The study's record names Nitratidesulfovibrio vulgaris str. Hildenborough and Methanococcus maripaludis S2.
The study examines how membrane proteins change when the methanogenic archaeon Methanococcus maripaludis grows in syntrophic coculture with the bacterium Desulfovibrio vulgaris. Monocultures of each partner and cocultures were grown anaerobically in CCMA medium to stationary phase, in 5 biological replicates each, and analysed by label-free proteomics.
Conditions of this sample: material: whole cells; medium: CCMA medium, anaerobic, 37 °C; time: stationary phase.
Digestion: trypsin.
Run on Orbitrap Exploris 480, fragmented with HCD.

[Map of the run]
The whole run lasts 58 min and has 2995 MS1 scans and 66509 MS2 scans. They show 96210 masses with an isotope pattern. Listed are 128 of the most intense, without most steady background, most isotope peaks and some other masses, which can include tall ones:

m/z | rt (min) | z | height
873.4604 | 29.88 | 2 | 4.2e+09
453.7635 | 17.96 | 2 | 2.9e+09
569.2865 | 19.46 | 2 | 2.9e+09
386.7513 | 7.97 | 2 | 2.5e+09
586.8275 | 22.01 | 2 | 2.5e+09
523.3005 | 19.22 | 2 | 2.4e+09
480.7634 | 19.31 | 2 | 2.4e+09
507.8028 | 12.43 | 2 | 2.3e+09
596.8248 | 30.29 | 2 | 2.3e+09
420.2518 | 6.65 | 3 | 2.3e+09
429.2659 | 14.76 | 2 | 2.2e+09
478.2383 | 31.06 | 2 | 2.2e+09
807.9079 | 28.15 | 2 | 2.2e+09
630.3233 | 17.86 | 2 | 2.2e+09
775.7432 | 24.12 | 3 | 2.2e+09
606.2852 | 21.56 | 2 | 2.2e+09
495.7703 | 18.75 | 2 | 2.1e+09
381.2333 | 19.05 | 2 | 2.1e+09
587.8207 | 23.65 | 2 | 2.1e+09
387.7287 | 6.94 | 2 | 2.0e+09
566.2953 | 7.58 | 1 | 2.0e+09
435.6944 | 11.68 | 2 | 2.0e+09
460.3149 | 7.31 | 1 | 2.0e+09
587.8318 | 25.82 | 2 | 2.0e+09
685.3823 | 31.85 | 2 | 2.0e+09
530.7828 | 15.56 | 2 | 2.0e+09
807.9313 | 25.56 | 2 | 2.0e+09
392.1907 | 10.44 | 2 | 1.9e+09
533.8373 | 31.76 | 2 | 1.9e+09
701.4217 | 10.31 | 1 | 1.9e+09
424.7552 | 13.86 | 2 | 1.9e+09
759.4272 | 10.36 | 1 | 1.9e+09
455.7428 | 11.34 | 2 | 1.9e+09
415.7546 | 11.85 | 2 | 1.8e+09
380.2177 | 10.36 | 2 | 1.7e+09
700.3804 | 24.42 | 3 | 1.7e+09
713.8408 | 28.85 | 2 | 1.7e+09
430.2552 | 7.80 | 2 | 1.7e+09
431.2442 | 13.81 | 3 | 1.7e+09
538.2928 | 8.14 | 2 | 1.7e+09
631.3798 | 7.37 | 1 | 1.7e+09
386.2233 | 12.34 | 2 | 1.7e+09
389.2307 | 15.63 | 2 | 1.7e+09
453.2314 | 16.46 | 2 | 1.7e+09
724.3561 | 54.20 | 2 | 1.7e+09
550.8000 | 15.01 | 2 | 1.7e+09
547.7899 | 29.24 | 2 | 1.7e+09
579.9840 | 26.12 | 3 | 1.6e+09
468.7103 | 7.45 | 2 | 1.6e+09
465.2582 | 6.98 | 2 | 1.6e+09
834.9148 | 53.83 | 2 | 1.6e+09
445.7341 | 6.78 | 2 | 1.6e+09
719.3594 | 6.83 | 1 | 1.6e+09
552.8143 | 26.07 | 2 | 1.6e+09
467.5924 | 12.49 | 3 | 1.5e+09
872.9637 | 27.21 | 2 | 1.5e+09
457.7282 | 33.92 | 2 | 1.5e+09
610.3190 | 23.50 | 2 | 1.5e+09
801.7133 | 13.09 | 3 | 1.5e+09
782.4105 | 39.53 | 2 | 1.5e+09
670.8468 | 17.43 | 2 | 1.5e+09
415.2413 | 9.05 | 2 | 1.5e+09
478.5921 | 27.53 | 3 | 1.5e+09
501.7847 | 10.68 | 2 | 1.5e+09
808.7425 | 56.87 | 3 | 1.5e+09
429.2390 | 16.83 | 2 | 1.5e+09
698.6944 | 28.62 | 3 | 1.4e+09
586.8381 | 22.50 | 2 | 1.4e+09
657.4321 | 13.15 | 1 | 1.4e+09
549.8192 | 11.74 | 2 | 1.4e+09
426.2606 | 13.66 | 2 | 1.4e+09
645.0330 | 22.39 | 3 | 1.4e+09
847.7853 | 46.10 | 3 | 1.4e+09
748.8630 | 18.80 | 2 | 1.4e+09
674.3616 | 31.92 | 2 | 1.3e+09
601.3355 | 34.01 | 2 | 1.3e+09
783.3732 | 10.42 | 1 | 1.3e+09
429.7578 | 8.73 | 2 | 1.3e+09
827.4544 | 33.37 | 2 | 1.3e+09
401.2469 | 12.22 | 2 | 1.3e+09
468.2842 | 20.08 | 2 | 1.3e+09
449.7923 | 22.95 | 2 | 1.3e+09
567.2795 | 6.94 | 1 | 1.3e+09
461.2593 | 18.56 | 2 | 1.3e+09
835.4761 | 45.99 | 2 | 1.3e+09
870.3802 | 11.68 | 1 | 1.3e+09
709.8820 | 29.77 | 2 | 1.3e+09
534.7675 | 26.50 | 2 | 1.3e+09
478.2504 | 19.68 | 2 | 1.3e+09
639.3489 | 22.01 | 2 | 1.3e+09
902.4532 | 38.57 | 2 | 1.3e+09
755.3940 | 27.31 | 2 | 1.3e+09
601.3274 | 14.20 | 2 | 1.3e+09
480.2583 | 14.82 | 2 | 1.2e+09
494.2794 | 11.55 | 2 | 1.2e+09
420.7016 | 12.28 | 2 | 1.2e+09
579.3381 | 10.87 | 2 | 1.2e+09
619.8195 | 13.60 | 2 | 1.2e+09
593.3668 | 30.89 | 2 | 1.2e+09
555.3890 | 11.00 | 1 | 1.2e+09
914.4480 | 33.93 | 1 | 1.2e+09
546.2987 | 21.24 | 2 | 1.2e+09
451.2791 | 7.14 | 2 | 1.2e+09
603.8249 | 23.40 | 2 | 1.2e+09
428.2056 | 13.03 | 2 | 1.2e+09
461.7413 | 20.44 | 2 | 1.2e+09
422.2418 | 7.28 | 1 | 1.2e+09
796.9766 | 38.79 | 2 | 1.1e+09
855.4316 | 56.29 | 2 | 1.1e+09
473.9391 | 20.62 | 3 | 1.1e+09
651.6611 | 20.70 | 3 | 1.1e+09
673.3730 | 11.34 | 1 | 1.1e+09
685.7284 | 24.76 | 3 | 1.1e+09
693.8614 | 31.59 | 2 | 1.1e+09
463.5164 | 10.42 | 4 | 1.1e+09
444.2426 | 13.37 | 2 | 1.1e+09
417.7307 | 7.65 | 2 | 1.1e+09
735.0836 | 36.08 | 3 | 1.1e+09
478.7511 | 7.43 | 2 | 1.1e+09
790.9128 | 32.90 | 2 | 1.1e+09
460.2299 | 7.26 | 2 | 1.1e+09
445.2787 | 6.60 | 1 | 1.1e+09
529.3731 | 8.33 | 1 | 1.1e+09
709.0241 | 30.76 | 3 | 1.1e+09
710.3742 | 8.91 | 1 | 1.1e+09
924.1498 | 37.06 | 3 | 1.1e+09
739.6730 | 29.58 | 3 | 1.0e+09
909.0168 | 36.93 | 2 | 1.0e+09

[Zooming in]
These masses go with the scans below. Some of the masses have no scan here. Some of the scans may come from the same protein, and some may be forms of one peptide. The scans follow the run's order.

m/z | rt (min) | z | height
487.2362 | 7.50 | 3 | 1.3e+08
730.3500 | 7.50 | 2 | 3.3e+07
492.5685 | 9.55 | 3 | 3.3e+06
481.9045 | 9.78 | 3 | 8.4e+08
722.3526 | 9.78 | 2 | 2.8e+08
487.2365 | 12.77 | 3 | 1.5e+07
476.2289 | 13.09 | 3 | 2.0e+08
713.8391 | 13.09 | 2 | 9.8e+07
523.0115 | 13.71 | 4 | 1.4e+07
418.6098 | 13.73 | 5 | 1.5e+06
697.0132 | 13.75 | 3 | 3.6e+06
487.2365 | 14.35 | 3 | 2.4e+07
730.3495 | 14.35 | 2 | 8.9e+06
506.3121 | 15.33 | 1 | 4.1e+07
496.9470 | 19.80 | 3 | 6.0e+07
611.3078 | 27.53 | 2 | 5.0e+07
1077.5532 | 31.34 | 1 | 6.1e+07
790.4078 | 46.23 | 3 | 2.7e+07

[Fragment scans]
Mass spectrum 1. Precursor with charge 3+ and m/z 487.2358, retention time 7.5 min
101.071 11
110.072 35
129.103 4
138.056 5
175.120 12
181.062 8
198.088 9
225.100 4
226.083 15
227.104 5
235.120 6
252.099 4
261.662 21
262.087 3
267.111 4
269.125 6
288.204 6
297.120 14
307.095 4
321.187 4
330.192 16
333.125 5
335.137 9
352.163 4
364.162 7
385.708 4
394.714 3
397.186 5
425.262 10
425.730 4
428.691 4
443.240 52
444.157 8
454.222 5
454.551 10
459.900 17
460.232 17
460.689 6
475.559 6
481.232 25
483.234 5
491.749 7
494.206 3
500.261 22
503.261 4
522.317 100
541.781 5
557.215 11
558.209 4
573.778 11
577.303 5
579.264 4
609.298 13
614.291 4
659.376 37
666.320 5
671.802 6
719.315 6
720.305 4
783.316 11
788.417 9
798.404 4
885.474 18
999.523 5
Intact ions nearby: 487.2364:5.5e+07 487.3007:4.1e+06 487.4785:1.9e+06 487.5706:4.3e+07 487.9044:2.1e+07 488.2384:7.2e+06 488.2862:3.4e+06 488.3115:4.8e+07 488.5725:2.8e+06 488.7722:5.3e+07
Assigned peaks:
* 175.120 = y1 +R
* 288.204 = y2 +I
* 425.262 = y3 +H
* 522.317 = y4 +P
* 261.662 = y4^2
* 659.376 = y5 +H
* 330.192 = y5^2
* 788.417 = y6 +E
* 394.714 = y6^2
* 885.474 = y7 +P
* 443.240 = y7^2
* 999.523 = y8 +N
* 500.261 = y8^2
* 573.778 = y9^2 +M(+15.99)
* 609.298 = y10^2 +A
* 666.320 = y11^2 +N
* 385.708 = y6-18^2
* 491.749 = y8-17^2
* 541.781 = y9-64^2
* 577.303 = y10-64^2
* 225.100 = b2-18
* 226.083 = b2-17
* 297.120 = b3-17
* 397.186 = b4-64
* 444.157 = b4-17
* 557.215 = b5-18
* 783.316 = b7-18
* 460.689 = b8-18^2
* 101.071 = a1
* 481.232 = prec-18^3
* 227.104 = int. PE
* 235.120 = int. HP
* 262.087 = int. M(+15.99)N
* 267.111 = int. EH
* 333.125 = int. NAM(+15.99)
* 364.162 = int. PEH
* 110.072 = immonium H
Peptide: QNAM(+15.99)NPEHPHIR, 99%
Protein: Pyruvate:ferredoxin oxidoreductase (poR, Q726T1, Nitratidesulfovibrio vulgaris)

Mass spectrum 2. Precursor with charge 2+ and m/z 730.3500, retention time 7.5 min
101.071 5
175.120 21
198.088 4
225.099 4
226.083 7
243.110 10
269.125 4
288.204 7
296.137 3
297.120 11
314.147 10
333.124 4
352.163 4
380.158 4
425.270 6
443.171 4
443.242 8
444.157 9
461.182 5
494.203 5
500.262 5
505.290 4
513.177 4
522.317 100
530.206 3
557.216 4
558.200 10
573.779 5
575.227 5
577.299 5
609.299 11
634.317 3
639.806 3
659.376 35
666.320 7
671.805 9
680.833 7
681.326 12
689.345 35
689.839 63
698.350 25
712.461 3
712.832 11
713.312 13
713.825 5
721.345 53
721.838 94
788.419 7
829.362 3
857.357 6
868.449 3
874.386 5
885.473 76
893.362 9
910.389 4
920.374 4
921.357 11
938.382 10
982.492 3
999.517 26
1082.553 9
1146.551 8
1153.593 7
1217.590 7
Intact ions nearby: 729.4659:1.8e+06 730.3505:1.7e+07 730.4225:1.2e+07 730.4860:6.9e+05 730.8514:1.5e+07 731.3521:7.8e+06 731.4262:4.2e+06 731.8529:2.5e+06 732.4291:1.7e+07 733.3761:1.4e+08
Same neutral mass as scan 1, in a different charge state and at about the same time. Recurring here: scan 1's y6, y7, y7^2, y8, y8^2, y9^2, y10^2 and y11^2.
Assigned peaks:
* 175.120 = y1 +R
* 288.204 = y2 +I
* 522.317 = y4 +PH
* 659.376 = y5 +H
* 788.419 = y6 +E
* 885.473 = y7 +P
* 443.242 = y7^2
* 999.517 = y8 +N
* 500.262 = y8^2
* 1146.551 = y9 +M(+15.99)
* 573.779 = y9^2
* 1217.590 = y10 +A
* 609.299 = y10^2
* 666.320 = y11^2 +N
* 243.110 = b2 +QN
* 314.147 = b3 +A
* 461.182 = b4 +M(+15.99)
* 575.227 = b5 +N
* 938.382 = b8 +PEH
* 505.290 = y4-17
* 868.449 = y7-17
* 982.492 = y8-17
* 1082.553 = y9-64
* 1153.593 = y10-64
* 577.299 = y10-64^2
* 634.317 = y11-64^2
* 225.099 = b2-18
* 226.083 = b2-17
* 296.137 = b3-18
* 297.120 = b3-17
* 443.171 = b4-18
* 444.157 = b4-17
* 557.216 = b5-18
* 558.200 = b5-17
* 874.386 = b8-64
* 920.374 = b8-18
* 921.357 = b8-17
* 101.071 = a1
* 910.389 = a8
* 698.350 = prec-64^2
* 721.345 = prec-18^2
* 721.838 = prec-17^2
* 333.124 = int. NAM(+15.99)
Peptide: QNAM(+15.99)NPEHPHIR, 99%
Protein: Pyruvate:ferredoxin oxidoreductase (poR, Q726T1, Nitratidesulfovibrio vulgaris)

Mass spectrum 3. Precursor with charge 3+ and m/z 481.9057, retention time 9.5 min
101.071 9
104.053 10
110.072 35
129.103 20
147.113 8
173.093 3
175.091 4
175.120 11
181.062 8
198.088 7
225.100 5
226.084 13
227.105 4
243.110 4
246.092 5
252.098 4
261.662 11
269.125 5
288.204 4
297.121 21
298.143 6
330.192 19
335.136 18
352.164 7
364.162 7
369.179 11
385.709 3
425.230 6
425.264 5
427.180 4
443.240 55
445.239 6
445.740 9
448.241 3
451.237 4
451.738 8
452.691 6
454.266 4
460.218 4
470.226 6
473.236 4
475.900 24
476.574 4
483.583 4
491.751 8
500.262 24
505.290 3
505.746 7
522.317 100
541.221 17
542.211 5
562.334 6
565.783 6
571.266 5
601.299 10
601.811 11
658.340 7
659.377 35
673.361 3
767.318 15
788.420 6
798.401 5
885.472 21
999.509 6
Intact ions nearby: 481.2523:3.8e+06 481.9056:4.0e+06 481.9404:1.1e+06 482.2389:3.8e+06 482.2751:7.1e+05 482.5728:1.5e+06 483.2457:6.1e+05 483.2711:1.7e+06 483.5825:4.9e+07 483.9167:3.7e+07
Relative to scan 2, the neutral mass is about 15.99 Da lighter. The peaks in common include that scan's y2, y4, y5, y6, y7, y7^2, y8 and y8^2. Shifted by that mass, divided by the ion's charge: that scan's y9^2 to 565.783, y10^2 to 601.299.
Assigned peaks:
* 175.120 = y1 +R
* 288.204 = y2 +I
* 425.264 = y3 +H
* 522.317 = y4 +P
* 261.662 = y4^2
* 659.377 = y5 +H
* 330.192 = y5^2
* 788.420 = y6 +E
* 885.472 = y7 +P
* 443.240 = y7^2
* 999.509 = y8 +N
* 500.262 = y8^2
* 565.783 = y9^2 +M
* 601.299 = y10^2 +A
* 243.110 = b2 +QN
* 505.290 = y4-17
* 385.709 = y6-18^2
* 491.751 = y8-17^2
* 225.100 = b2-18
* 226.084 = b2-17
* 297.121 = b3-17
* 427.180 = b4-18
* 541.221 = b5-18
* 767.318 = b7-18
* 452.691 = b8-18^2
* 101.071 = a1
* 475.900 = prec-18^3
* 227.105 = int. PE
* 246.092 = int. MN
* 364.162 = int. PEH
* 104.053 = immonium M
* 110.072 = immonium H
Peptide: QNAMNPEHPHIR, 99%
Protein: Pyruvate:ferredoxin oxidoreductase (poR, Q726T1, Nitratidesulfovibrio vulgaris)

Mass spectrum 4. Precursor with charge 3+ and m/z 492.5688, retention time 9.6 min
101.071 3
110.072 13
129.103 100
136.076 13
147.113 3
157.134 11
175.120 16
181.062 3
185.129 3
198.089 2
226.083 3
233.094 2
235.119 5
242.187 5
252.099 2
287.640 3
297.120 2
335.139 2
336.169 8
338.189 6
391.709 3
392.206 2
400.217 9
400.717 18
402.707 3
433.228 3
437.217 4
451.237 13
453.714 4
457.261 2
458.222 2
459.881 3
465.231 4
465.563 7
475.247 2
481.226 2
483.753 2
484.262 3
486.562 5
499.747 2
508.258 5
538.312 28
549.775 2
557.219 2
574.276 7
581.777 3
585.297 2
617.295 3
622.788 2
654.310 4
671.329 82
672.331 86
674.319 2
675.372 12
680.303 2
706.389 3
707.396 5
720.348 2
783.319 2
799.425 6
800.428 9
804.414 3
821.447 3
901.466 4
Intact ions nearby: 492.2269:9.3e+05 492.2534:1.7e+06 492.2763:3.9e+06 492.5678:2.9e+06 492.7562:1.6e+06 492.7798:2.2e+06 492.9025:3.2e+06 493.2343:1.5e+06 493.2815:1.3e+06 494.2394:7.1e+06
Compared with scan 1, this peptide measures about 16.00 Da heavier. Shared peaks include that scan's y1. Shifted by that mass, divided by the ion's charge: scan 1's y4 to 538.312, y5 to 675.372, y5^2 to 338.189, y6 to 804.414, y6^2 to 402.707.
Assigned peaks:
* 175.120 = y1 +R
* 538.312 = y4 +PH(+15.99)I
* 675.372 = y5 +H
* 338.189 = y5^2
* 804.414 = y6 +E
* 402.707 = y6^2
* 901.466 = y7 +P
* 451.237 = y7^2
* 508.258 = y8^2 +N
* 581.777 = y9^2 +M(+15.99)
* 617.295 = y10^2 +A
* 674.319 = y11^2 +N
* 499.747 = y8-17^2
* 549.775 = y9-64^2
* 585.297 = y10-64^2
* 226.083 = b2-17
* 297.120 = b3-17
* 557.219 = b5-18
* 783.319 = b7-18
* 101.071 = a1
* 486.562 = prec-18^3
* 110.072 = immonium H
Peptide: QNAM(+15.99)NPEHPH(+15.99)IR, 60%; alternatively QNAM(+15.99)NPEHP(+15.99)HIR, 15%
Too few site-determining ions to place the modification firmly.
Protein: Pyruvate:ferredoxin oxidoreductase (poR, Q726T1, Nitratidesulfovibrio vulgaris), if the peptide is right

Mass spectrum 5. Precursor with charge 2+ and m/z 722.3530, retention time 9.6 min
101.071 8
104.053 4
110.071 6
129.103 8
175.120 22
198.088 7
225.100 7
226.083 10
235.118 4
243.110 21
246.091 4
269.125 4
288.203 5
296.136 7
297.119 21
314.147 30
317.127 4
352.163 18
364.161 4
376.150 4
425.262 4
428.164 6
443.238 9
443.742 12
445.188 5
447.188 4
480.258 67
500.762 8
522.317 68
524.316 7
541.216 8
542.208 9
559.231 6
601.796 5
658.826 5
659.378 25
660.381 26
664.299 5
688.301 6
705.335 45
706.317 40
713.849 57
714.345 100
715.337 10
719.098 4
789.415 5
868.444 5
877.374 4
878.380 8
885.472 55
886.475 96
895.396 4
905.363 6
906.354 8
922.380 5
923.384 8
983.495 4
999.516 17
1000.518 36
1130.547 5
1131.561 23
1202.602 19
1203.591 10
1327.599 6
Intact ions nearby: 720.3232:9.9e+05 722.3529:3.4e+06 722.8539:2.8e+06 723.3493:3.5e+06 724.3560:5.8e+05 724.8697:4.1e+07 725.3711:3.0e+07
The same neutral mass as scan 3, in a different charge state and at about the same time. The peaks in common include scan 3's y1, y2, y3, y4, y5, y7, y7^2 and y8.
Assigned peaks:
* 175.120 = y1 +R
* 288.203 = y2 +I
* 425.262 = y3 +H
* 522.317 = y4 +P
* 659.378 = y5 +H
* 885.472 = y7 +PE
* 443.238 = y7^2
* 999.516 = y8 +N
* 1130.547 = y9 +M
* 243.110 = b2 +QN
* 314.147 = b3 +A
* 445.188 = b4 +M
* 559.231 = b5 +N
* 922.380 = b8 +PEH
* 868.444 = y7-17
* 225.100 = b2-18
* 226.083 = b2-17
* 296.136 = b3-18
* 297.119 = b3-17
* 428.164 = b4-17
* 541.216 = b5-18
* 542.208 = b5-17
* 905.363 = b8-17
* 101.071 = a1
* 235.118 = int. HP
* 246.091 = int. MN
* 317.127 = int. NAM
* 364.161 = int. PEH
* 104.053 = immonium M
* 110.071 = immonium H
Peptide: QNAMNPEHPHIR, 99%
Protein: Pyruvate:ferredoxin oxidoreductase (poR, Q726T1, Nitratidesulfovibrio vulgaris)

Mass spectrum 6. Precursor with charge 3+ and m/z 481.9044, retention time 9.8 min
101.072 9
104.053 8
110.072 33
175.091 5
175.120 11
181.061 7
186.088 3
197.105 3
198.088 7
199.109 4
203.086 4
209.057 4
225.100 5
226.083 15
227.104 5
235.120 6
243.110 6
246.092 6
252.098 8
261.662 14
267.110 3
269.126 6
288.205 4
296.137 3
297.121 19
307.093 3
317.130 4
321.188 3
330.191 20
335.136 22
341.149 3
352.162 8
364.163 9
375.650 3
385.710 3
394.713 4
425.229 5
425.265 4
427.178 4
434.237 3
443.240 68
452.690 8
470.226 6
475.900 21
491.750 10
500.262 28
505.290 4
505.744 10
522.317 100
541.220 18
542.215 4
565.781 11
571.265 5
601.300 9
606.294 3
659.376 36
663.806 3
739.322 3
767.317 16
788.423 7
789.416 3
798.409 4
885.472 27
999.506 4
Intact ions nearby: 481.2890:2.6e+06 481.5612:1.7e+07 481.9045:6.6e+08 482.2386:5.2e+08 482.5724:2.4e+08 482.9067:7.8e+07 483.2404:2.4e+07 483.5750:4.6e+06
The same neutral mass as scan 5, in a different charge state and at about the same time. Shared peaks include that scan's y1, y2, y3, y4, y5, y7, y7^2 and y8.
Assigned peaks:
* 175.120 = y1 +R
* 288.205 = y2 +I
* 425.265 = y3 +H
* 522.317 = y4 +P
* 261.662 = y4^2
* 659.376 = y5 +H
* 330.191 = y5^2
* 788.423 = y6 +E
* 394.713 = y6^2
* 885.472 = y7 +P
* 443.240 = y7^2
* 999.506 = y8 +N
* 500.262 = y8^2
* 565.781 = y9^2 +M
* 601.300 = y10^2 +A
* 243.110 = b2 +QN
* 505.290 = y4-17
* 385.710 = y6-18^2
* 434.237 = y7-18^2
* 491.750 = y8-17^2
* 225.100 = b2-18
* 226.083 = b2-17
* 296.137 = b3-18
* 297.121 = b3-17
* 427.178 = b4-18
* 541.220 = b5-18
* 767.317 = b7-18
* 452.690 = b8-18^2
* 101.072 = a1
* 475.900 = prec-18^3
* 175.091 = int. AM-28
* 186.088 = int. NA
* 199.109 = int. PE-28
* 203.086 = int. AM
* 227.104 = int. PE
* 235.120 = int. HP
* 246.092 = int. MN
* 267.110 = int. EH
* 317.130 = int. NAM
* 341.149 = int. NPE
* 364.163 = int. PEH
* 104.053 = immonium M
* 110.072 = immonium H
Peptide: QNAMNPEHPHIR, 99%
Protein: Pyruvate:ferredoxin oxidoreductase (poR, Q726T1, Nitratidesulfovibrio vulgaris)

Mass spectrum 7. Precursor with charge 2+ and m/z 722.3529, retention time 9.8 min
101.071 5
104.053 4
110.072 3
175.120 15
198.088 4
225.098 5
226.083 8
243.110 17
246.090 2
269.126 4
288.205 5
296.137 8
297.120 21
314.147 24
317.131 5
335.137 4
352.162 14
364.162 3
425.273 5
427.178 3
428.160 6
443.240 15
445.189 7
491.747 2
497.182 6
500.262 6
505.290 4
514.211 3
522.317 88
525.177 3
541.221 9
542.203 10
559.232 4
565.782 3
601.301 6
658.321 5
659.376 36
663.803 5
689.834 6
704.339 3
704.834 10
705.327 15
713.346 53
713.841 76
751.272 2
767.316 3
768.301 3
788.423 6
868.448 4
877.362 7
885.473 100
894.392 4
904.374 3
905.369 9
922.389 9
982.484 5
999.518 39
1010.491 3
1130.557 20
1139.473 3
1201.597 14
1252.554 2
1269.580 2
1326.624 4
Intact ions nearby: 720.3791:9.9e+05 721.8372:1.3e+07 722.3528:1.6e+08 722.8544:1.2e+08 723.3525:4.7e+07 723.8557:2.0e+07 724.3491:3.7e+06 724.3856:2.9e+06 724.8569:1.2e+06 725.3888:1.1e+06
Same neutral mass as scan 6, in a different charge state and at about the same time. Recurring here: scan 6's y5, y6, y7, y7^2, y8, y8^2, y9^2 and y10^2.
Assigned peaks:
* 175.120 = y1 +R
* 288.205 = y2 +I
* 522.317 = y4 +PH
* 659.376 = y5 +H
* 788.423 = y6 +E
* 885.473 = y7 +P
* 443.240 = y7^2
* 999.518 = y8 +N
* 500.262 = y8^2
* 1130.557 = y9 +M
* 565.782 = y9^2
* 1201.597 = y10 +A
* 601.301 = y10^2
* 658.321 = y11^2 +N
* 243.110 = b2 +QN
* 314.147 = b3 +A
* 445.189 = b4 +M
* 559.232 = b5 +N
* 922.389 = b8 +PEH
* 1269.580 = b11 +PHI
* 505.290 = y4-17
* 868.448 = y7-17
* 982.484 = y8-17
* 491.747 = y8-17^2
* 225.098 = b2-18
* 226.083 = b2-17
* 296.137 = b3-18
* 297.120 = b3-17
* 427.178 = b4-18
* 428.160 = b4-17
* 541.221 = b5-18
* 542.203 = b5-17
* 767.316 = b7-18
* 768.301 = b7-17
* 904.374 = b8-18
* 905.369 = b8-17
* 1139.473 = b10-17
* 1252.554 = b11-17
* 101.071 = a1
* 894.392 = a8
* 713.346 = prec-18^2
* 713.841 = prec-17^2
* 246.090 = int. MN
* 317.131 = int. NAM
* 364.162 = int. PEH
* 104.053 = immonium M
* 110.072 = immonium H
Peptide: QNAMNPEHPHIR, 99%
Protein: Pyruvate:ferredoxin oxidoreductase (poR, Q726T1, Nitratidesulfovibrio vulgaris)

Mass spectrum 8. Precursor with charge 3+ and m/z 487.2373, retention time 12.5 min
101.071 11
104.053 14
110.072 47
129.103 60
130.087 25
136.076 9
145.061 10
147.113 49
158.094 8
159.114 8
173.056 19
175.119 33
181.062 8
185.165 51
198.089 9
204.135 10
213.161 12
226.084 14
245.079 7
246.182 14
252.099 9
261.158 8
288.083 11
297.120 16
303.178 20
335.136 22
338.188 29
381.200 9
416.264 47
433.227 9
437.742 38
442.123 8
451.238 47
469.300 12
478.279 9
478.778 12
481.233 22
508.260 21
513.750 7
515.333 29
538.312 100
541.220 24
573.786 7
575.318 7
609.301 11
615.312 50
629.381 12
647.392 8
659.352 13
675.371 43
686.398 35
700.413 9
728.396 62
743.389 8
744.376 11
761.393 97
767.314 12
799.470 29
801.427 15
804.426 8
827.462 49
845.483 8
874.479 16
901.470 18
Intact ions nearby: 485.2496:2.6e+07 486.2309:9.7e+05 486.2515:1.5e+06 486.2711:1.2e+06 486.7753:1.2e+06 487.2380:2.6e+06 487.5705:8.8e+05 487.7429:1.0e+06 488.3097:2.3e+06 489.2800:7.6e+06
The same precursor as scan 1, but 5 min later. A modification may sit on another residue here, which would move the fragments between the two sites. Shared peaks include that scan's y1, y9^2 and y10^2.
Assigned peaks:
* 175.119 = y1 +R
* 538.312 = y4 +PH(+15.99)I
* 675.371 = y5 +H
* 338.188 = y5^2
* 804.426 = y6 +E
* 901.470 = y7 +P
* 451.238 = y7^2
* 508.260 = y8^2 +N
* 573.786 = y9^2 +M
* 609.301 = y10^2 +A
* 158.094 = y1-17
* 226.084 = b2-17
* 297.120 = b3-17
* 541.220 = b5-18
* 767.314 = b7-18
* 101.071 = a1
* 481.233 = prec-18^3
* 104.053 = immonium M
* 110.072 = immonium H
Peptide: QNAMNPEHPH(+15.99)IR, 60%; alternatively QNAMNPEHP(+15.99)HIR, 15%
Too few site-determining ions to place the modification firmly.
Protein: Pyruvate:ferredoxin oxidoreductase (poR, Q726T1, Nitratidesulfovibrio vulgaris), if the peptide is right

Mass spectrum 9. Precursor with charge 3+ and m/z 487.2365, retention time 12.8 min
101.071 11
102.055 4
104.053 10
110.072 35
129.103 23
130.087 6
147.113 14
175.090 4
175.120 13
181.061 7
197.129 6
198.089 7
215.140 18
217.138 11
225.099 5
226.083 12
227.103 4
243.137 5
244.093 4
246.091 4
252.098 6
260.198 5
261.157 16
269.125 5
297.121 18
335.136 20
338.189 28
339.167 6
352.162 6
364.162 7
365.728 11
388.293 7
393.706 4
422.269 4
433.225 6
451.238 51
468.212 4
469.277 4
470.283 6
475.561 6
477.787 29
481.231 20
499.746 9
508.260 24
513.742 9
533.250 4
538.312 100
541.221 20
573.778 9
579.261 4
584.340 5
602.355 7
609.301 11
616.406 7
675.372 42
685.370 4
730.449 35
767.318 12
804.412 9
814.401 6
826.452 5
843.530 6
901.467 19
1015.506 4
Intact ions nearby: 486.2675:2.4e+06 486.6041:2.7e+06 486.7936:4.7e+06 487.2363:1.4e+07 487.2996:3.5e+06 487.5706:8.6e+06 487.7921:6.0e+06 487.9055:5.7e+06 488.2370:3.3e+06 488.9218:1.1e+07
The same precursor as scan 1, but 5 min later. A modification may sit on another residue here, which would move the fragments between the two sites. The peaks in common include that scan's y1, y9^2 and y10^2.
Assigned peaks:
* 175.120 = y1 +R
* 538.312 = y4 +PH(+15.99)I
* 675.372 = y5 +H
* 338.189 = y5^2
* 804.412 = y6 +E
* 901.467 = y7 +P
* 451.238 = y7^2
* 1015.506 = y8 +N
* 508.260 = y8^2
* 573.778 = y9^2 +M
* 609.301 = y10^2 +A
* 393.706 = y6-18^2
* 499.746 = y8-17^2
* 225.099 = b2-18
* 226.083 = b2-17
* 297.121 = b3-17
* 541.221 = b5-18
* 767.318 = b7-18
* 101.071 = a1
* 481.231 = prec-18^3
* 227.103 = int. PE
* 246.091 = int. MN
* 364.162 = int. PEH
* 102.055 = immonium E
* 104.053 = immonium M
* 110.072 = immonium H
Peptide: QNAMNPEHPH(+15.99)IR, 65%; alternatively QNAMNPEHP(+15.99)HIR, 30%
Too few site-determining ions to place the modification firmly.
Protein: Pyruvate:ferredoxin oxidoreductase (poR, Q726T1, Nitratidesulfovibrio vulgaris)

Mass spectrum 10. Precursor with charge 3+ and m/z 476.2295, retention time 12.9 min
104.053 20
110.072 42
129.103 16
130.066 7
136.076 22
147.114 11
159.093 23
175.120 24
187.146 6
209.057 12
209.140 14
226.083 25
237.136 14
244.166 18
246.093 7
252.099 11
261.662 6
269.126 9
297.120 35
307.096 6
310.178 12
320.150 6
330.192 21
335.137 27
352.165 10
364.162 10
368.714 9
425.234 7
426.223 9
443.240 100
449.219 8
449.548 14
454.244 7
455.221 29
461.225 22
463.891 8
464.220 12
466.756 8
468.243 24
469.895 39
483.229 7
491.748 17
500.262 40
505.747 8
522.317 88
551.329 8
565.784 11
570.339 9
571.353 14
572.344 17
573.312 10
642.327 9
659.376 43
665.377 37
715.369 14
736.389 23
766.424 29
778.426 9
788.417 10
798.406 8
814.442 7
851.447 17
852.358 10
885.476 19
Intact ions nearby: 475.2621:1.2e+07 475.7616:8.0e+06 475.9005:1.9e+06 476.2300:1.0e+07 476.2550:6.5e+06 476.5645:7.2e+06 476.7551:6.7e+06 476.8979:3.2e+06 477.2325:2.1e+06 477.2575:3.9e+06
Relative to scan 7, the neutral mass is about 17.02 Da lighter. Recurring here: that scan's y1, y4, y5, y6, y7, y7^2, y8^2 and y9^2. Moved by the same mass: scan 7's b2 to 226.083, b3 to 297.120.
Assigned peaks:
* 175.120 = y1 +R
* 522.317 = y4 +PHI
* 261.662 = y4^2
* 659.376 = y5 +H
* 330.192 = y5^2
* 788.417 = y6 +E
* 885.476 = y7 +P
* 443.240 = y7^2
* 500.262 = y8^2 +N
* 565.784 = y9^2 +M
* 226.083 = b2 +(-17.03)-QN
* 297.120 = b3 +A
* 491.748 = y8-17^2
* 209.057 = b2-17
* 269.126 = a3
* 246.093 = int. MN
* 364.162 = int. PEH
* 104.053 = immonium M
* 110.072 = immonium H
Peptide: (-17.03)-QNAMNPEHPHIR, 99%
Protein: Pyruvate:ferredoxin oxidoreductase (poR, Q726T1, Nitratidesulfovibrio vulgaris)

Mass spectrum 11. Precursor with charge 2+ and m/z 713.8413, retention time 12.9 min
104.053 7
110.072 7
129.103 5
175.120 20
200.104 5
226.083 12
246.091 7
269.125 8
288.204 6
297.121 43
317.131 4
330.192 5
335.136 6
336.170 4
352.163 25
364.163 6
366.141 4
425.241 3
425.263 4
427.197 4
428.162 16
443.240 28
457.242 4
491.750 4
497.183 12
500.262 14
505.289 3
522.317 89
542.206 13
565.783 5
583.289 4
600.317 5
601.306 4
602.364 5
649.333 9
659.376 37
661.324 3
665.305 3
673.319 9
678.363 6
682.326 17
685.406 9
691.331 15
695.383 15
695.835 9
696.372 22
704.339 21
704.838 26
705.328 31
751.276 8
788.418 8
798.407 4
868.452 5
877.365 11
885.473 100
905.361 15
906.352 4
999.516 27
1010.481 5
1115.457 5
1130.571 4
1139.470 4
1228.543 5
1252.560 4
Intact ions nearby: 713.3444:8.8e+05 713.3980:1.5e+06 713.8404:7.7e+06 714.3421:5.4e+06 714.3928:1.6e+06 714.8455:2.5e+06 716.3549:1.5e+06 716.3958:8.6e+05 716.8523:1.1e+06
The same neutral mass as scan 10, in a different charge state and at about the same time. Recurring here: that scan's y1, y4, y5, y6, y7, y7^2, y8^2 and y9^2.
Assigned peaks:
* 175.120 = y1 +R
* 288.204 = y2 +I
* 425.263 = y3 +H
* 522.317 = y4 +P
* 659.376 = y5 +H
* 788.418 = y6 +E
* 885.473 = y7 +P
* 443.240 = y7^2
* 999.516 = y8 +N
* 500.262 = y8^2
* 565.783 = y9^2 +M
* 601.306 = y10^2 +A
* 226.083 = b2 +(-17.03)-QN
* 297.121 = b3 +A
* 428.162 = b4 +M
* 542.206 = b5 +N
* 905.361 = b8 +PEH
* 1139.470 = b10 +PH
* 1252.560 = b11 +I
* 505.289 = y4-17
* 868.452 = y7-17
* 491.750 = y8-17^2
* 751.276 = b7-17
* 269.125 = a3
* 877.365 = a8
* 704.838 = prec-18^2
* 705.328 = prec-17^2
* 246.091 = int. MN
* 317.131 = int. NAM
* 364.163 = int. PEH
* 104.053 = immonium M
* 110.072 = immonium H
Peptide: (-17.03)-QNAMNPEHPHIR, 99%
Protein: Pyruvate:ferredoxin oxidoreductase (poR, Q726T1, Nitratidesulfovibrio vulgaris)

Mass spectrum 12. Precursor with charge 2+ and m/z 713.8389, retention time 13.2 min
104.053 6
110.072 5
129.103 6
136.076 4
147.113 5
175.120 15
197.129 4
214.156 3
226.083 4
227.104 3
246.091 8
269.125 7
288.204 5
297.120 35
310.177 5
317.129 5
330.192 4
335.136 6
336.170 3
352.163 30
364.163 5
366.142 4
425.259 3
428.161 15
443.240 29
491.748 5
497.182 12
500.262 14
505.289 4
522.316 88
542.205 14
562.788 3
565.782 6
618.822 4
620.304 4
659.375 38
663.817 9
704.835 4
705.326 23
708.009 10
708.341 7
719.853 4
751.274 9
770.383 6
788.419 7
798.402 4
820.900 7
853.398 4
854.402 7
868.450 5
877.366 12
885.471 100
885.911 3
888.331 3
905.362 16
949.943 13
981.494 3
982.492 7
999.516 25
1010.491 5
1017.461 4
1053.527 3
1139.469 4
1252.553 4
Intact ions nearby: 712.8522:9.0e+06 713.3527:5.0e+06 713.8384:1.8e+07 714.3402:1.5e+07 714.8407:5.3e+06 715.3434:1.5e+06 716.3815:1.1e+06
The same neutral mass as scan 10, at another charge and at about the same time. Shared peaks include scan 10's y1, y4, y5, y6, y7, y7^2, y8^2 and y9^2.
Assigned peaks:
* 175.120 = y1 +R
* 288.204 = y2 +I
* 425.259 = y3 +H
* 522.316 = y4 +P
* 659.375 = y5 +H
* 788.419 = y6 +E
* 885.471 = y7 +P
* 443.240 = y7^2
* 999.516 = y8 +N
* 500.262 = y8^2
* 565.782 = y9^2 +M
* 226.083 = b2 +(-17.03)-QN
* 297.120 = b3 +A
* 428.161 = b4 +M
* 542.205 = b5 +N
* 905.362 = b8 +PEH
* 1139.469 = b10 +PH
* 1252.553 = b11 +I
* 505.289 = y4-17
* 868.450 = y7-17
* 982.492 = y8-17
* 491.748 = y8-17^2
* 751.274 = b7-17
* 888.331 = b8-17
* 269.125 = a3
* 877.366 = a8
* 704.835 = prec-18^2
* 705.326 = prec-17^2
* 227.104 = int. PE
* 246.091 = int. MN
* 317.129 = int. NAM
* 364.163 = int. PEH
* 104.053 = immonium M
* 110.072 = immonium H
Peptide: (-17.03)-QNAMNPEHPHIR, 99%
Protein: Pyruvate:ferredoxin oxidoreductase (poR, Q726T1, Nitratidesulfovibrio vulgaris)

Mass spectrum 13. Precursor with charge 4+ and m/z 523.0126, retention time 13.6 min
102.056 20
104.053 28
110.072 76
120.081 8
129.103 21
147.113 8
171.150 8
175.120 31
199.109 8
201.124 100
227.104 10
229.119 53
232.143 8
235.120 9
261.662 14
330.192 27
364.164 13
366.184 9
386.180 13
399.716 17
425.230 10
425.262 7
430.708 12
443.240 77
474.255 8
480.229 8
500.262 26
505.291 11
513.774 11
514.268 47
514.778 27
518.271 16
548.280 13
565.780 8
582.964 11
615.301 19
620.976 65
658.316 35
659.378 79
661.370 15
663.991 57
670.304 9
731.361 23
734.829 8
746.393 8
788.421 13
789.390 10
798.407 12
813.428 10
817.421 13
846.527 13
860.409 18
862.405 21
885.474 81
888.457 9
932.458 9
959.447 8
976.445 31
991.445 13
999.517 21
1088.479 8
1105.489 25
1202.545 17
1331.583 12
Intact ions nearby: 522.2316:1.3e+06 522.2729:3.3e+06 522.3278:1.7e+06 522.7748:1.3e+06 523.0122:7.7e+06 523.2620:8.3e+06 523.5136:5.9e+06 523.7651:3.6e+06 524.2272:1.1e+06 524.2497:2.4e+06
Against scan 3, the neutral mass is about 645.33 Da heavier. The peaks in common include that scan's y5, y5^2, y6, y7, y7^2, y8, y8^2 and y9^2.
Assigned peaks:
* 175.120 = y1 +R
* 425.262 = y3 +HI
* 261.662 = y4^2 +P
* 659.378 = y5 +H
* 330.192 = y5^2
* 788.421 = y6 +E
* 885.474 = y7 +P
* 443.240 = y7^2
* 999.517 = y8 +N
* 500.262 = y8^2
* 565.780 = y9^2 +M
* 582.964 = y14^3
* 620.976 = y15^3 +N
* 663.991 = y16^3 +E
* 229.119 = b2 +VE
* 505.291 = y4-17
* 201.124 = a2
* 199.109 = int. PE-28
* 227.104 = int. PE
* 235.120 = int. HP
* 364.164 = int. PEH
* 102.056 = immonium E
* 104.053 = immonium M
* 110.072 = immonium H
* 120.081 = immonium F
Peptide: VENFRQNAMNPEHPHIR, 99%
Protein: Pyruvate:ferredoxin oxidoreductase (poR, Q726T1, Nitratidesulfovibrio vulgaris)

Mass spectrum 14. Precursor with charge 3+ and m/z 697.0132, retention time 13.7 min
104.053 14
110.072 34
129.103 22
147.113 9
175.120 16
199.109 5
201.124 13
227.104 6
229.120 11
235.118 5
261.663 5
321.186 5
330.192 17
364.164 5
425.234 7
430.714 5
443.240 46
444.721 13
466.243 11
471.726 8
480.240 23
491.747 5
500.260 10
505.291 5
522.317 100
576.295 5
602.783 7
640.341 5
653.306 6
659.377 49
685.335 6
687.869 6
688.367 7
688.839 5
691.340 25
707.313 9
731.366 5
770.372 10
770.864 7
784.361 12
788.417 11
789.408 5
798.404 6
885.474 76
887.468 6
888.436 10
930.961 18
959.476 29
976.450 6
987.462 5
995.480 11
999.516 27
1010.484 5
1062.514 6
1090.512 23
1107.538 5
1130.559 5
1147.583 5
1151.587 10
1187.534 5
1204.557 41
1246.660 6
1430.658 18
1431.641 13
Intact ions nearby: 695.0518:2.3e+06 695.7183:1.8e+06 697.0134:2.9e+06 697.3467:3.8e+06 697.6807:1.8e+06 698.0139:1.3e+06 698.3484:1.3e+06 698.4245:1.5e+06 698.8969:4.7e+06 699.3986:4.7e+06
Same neutral mass as scan 13, in a different charge state and at about the same time. Recurring here: that scan's y4^2, y5, y5^2, y6, y7, y7^2, y8 and y8^2.
Assigned peaks:
* 175.120 = y1 +R
* 522.317 = y4 +PHI
* 261.663 = y4^2
* 659.377 = y5 +H
* 330.192 = y5^2
* 788.417 = y6 +E
* 885.474 = y7 +P
* 443.240 = y7^2
* 999.516 = y8 +N
* 500.260 = y8^2
* 1130.559 = y9 +M
* 930.961 = y15^2
* 995.480 = y16^2 +E
* 229.120 = b2 +VE
* 888.436 = b7
* 444.721 = b7^2
* 959.476 = b8 +A
* 480.240 = b8^2
* 1090.512 = b9 +M
* 1204.557 = b10 +N
* 602.783 = b10^2
* 1430.658 = b12 +PE
* 784.361 = b13^2 +H
* 505.291 = y4-17
* 491.747 = y8-17^2
* 471.726 = b8-17^2
* 1187.534 = b10-17
* 707.313 = b12-17^2
* 201.124 = a2
* 1062.514 = a9
* 691.340 = prec-17^3
* 199.109 = int. PE-28
* 227.104 = int. PE
* 235.118 = int. HP
* 364.164 = int. PEH
* 104.053 = immonium M
* 110.072 = immonium H
Peptide: VENFRQNAMNPEHPHIR, 99%
Protein: Pyruvate:ferredoxin oxidoreductase (poR, Q726T1, Nitratidesulfovibrio vulgaris)

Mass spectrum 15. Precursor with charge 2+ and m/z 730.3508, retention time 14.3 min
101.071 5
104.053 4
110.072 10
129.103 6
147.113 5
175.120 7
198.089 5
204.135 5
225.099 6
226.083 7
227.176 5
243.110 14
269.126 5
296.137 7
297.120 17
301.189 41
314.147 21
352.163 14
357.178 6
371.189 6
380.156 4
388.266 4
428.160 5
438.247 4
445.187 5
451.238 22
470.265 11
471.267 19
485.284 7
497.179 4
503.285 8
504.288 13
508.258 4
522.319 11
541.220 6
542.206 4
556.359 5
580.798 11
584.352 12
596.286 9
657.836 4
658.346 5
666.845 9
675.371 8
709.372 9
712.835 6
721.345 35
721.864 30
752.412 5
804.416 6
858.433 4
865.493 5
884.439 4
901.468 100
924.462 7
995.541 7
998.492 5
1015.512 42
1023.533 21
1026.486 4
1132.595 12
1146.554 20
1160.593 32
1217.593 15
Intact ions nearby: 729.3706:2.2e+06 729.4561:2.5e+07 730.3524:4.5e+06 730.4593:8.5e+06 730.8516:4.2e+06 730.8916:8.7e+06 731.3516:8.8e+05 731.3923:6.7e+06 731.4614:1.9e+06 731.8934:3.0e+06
The same precursor as scan 2, but 7 min later. A modification may sit on another residue here, which would move the fragments between the two sites. Recurring here: scan 2's b2, b3, y1, y4, y9 and y10.
Assigned peaks:
* 175.120 = y1 +R
* 522.319 = y4 +PHI
* 675.371 = y5 +H(+15.99)
* 804.416 = y6 +E
* 901.468 = y7 +P
* 451.238 = y7^2
* 1015.512 = y8 +N
* 508.258 = y8^2
* 1146.554 = y9 +M
* 1217.593 = y10 +A
* 243.110 = b2 +QN
* 314.147 = b3 +A
* 445.187 = b4 +M
* 658.346 = y5-17
* 884.439 = y7-17
* 998.492 = y8-17
* 225.099 = b2-18
* 226.083 = b2-17
* 296.137 = b3-18
* 297.120 = b3-17
* 428.160 = b4-17
* 541.220 = b5-18
* 542.206 = b5-17
* 101.071 = a1
* 721.345 = prec-18^2
* 380.156 = int. PEH(+15.99)
* 104.053 = immonium M
* 110.072 = immonium H
Peptide: QNAMNPEH(+15.99)PHIR, 95%
Protein: Pyruvate:ferredoxin oxidoreductase (poR, Q726T1, Nitratidesulfovibrio vulgaris)

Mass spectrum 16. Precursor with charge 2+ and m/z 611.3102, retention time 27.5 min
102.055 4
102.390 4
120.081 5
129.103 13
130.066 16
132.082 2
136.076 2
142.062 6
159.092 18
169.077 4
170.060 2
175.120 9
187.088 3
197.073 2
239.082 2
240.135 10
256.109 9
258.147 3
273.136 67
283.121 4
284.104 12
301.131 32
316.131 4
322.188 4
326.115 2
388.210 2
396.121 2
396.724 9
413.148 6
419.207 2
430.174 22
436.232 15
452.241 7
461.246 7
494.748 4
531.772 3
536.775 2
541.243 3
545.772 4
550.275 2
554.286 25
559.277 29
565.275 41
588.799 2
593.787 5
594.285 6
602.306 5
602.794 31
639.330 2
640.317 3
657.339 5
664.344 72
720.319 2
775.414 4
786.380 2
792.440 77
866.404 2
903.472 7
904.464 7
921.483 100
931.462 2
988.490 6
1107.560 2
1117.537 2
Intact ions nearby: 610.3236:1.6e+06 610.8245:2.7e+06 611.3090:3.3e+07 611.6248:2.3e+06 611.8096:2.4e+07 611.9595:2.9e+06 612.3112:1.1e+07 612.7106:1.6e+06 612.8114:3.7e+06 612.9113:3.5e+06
Assigned peaks:
* 175.120 = y1 +R
* 322.188 = y2 +F
* 436.232 = y3 +N
* 565.275 = y4 +E
* 664.344 = y5 +V
* 792.440 = y6 +K
* 396.724 = y6^2
* 921.483 = y7 +E
* 461.246 = y7^2
* 1107.560 = y8 +W
* 554.286 = y8^2
* 301.131 = b2 +NW
* 430.174 = b3 +E
* 657.339 = b5 +KV
* 786.380 = b6 +E
* 419.207 = y3-17
* 775.414 = y6-17
* 388.210 = y6-17^2
* 903.472 = y7-18
* 904.464 = y7-17
* 452.241 = y7-18^2
* 545.772 = y8-17^2
* 283.121 = b2-18
* 284.104 = b2-17
* 413.148 = b3-17
* 541.243 = b4-17
* 639.330 = b5-18
* 640.317 = b5-17
* 273.136 = a2
* 602.306 = prec-18^2
* 602.794 = prec-17^2
* 240.135 = int. EK-18
* 258.147 = int. EK
* 316.131 = int. WE
* 102.055 = immonium E
* 120.081 = immonium F
* 159.092 = immonium W
Peptide: NWEKVENFR, 99%
Protein: Pyruvate:ferredoxin oxidoreductase (poR, Q726T1, Nitratidesulfovibrio vulgaris)

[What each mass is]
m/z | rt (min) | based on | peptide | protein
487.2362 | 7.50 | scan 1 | QNAM(+15.99)NPEHPHIR | poR
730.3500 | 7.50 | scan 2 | QNAM(+15.99)NPEHPHIR | poR
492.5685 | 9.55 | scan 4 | QNAM(+15.99)NPEHPH(+15.99)IR (uncertain) | poR, if the peptide is right
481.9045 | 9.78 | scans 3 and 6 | QNAMNPEHPHIR | poR
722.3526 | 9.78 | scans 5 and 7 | QNAMNPEHPHIR | poR
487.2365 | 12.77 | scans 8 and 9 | QNAMNPEHPH(+15.99)IR (site uncertain) | poR
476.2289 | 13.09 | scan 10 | (-17.03)-QNAMNPEHPHIR | poR
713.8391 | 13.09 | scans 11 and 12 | (-17.03)-QNAMNPEHPHIR | poR
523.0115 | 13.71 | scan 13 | VENFRQNAMNPEHPHIR | poR
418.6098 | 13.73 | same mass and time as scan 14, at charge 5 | VENFRQNAMNPEHPHIR | poR
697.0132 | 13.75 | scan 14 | VENFRQNAMNPEHPHIR | poR
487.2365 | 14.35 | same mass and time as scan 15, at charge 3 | QNAMNPEH(+15.99)PHIR | poR
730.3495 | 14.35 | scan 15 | QNAMNPEH(+15.99)PHIR | poR
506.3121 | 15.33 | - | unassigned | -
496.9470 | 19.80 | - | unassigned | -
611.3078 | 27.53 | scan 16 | NWEKVENFR | poR
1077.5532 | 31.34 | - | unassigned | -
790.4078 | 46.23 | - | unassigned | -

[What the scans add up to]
- Scans 1, 2, 3, 5, 6, 7, 9, 10, 11, 12, 13, 14, 15 and 16: 3 peptides of Pyruvate:ferredoxin oxidoreductase (poR, Q726T1, Nitratidesulfovibrio vulgaris). These scans cover residues 196-216 of its 1215 residues. Scans 4 and 8 may belong here too.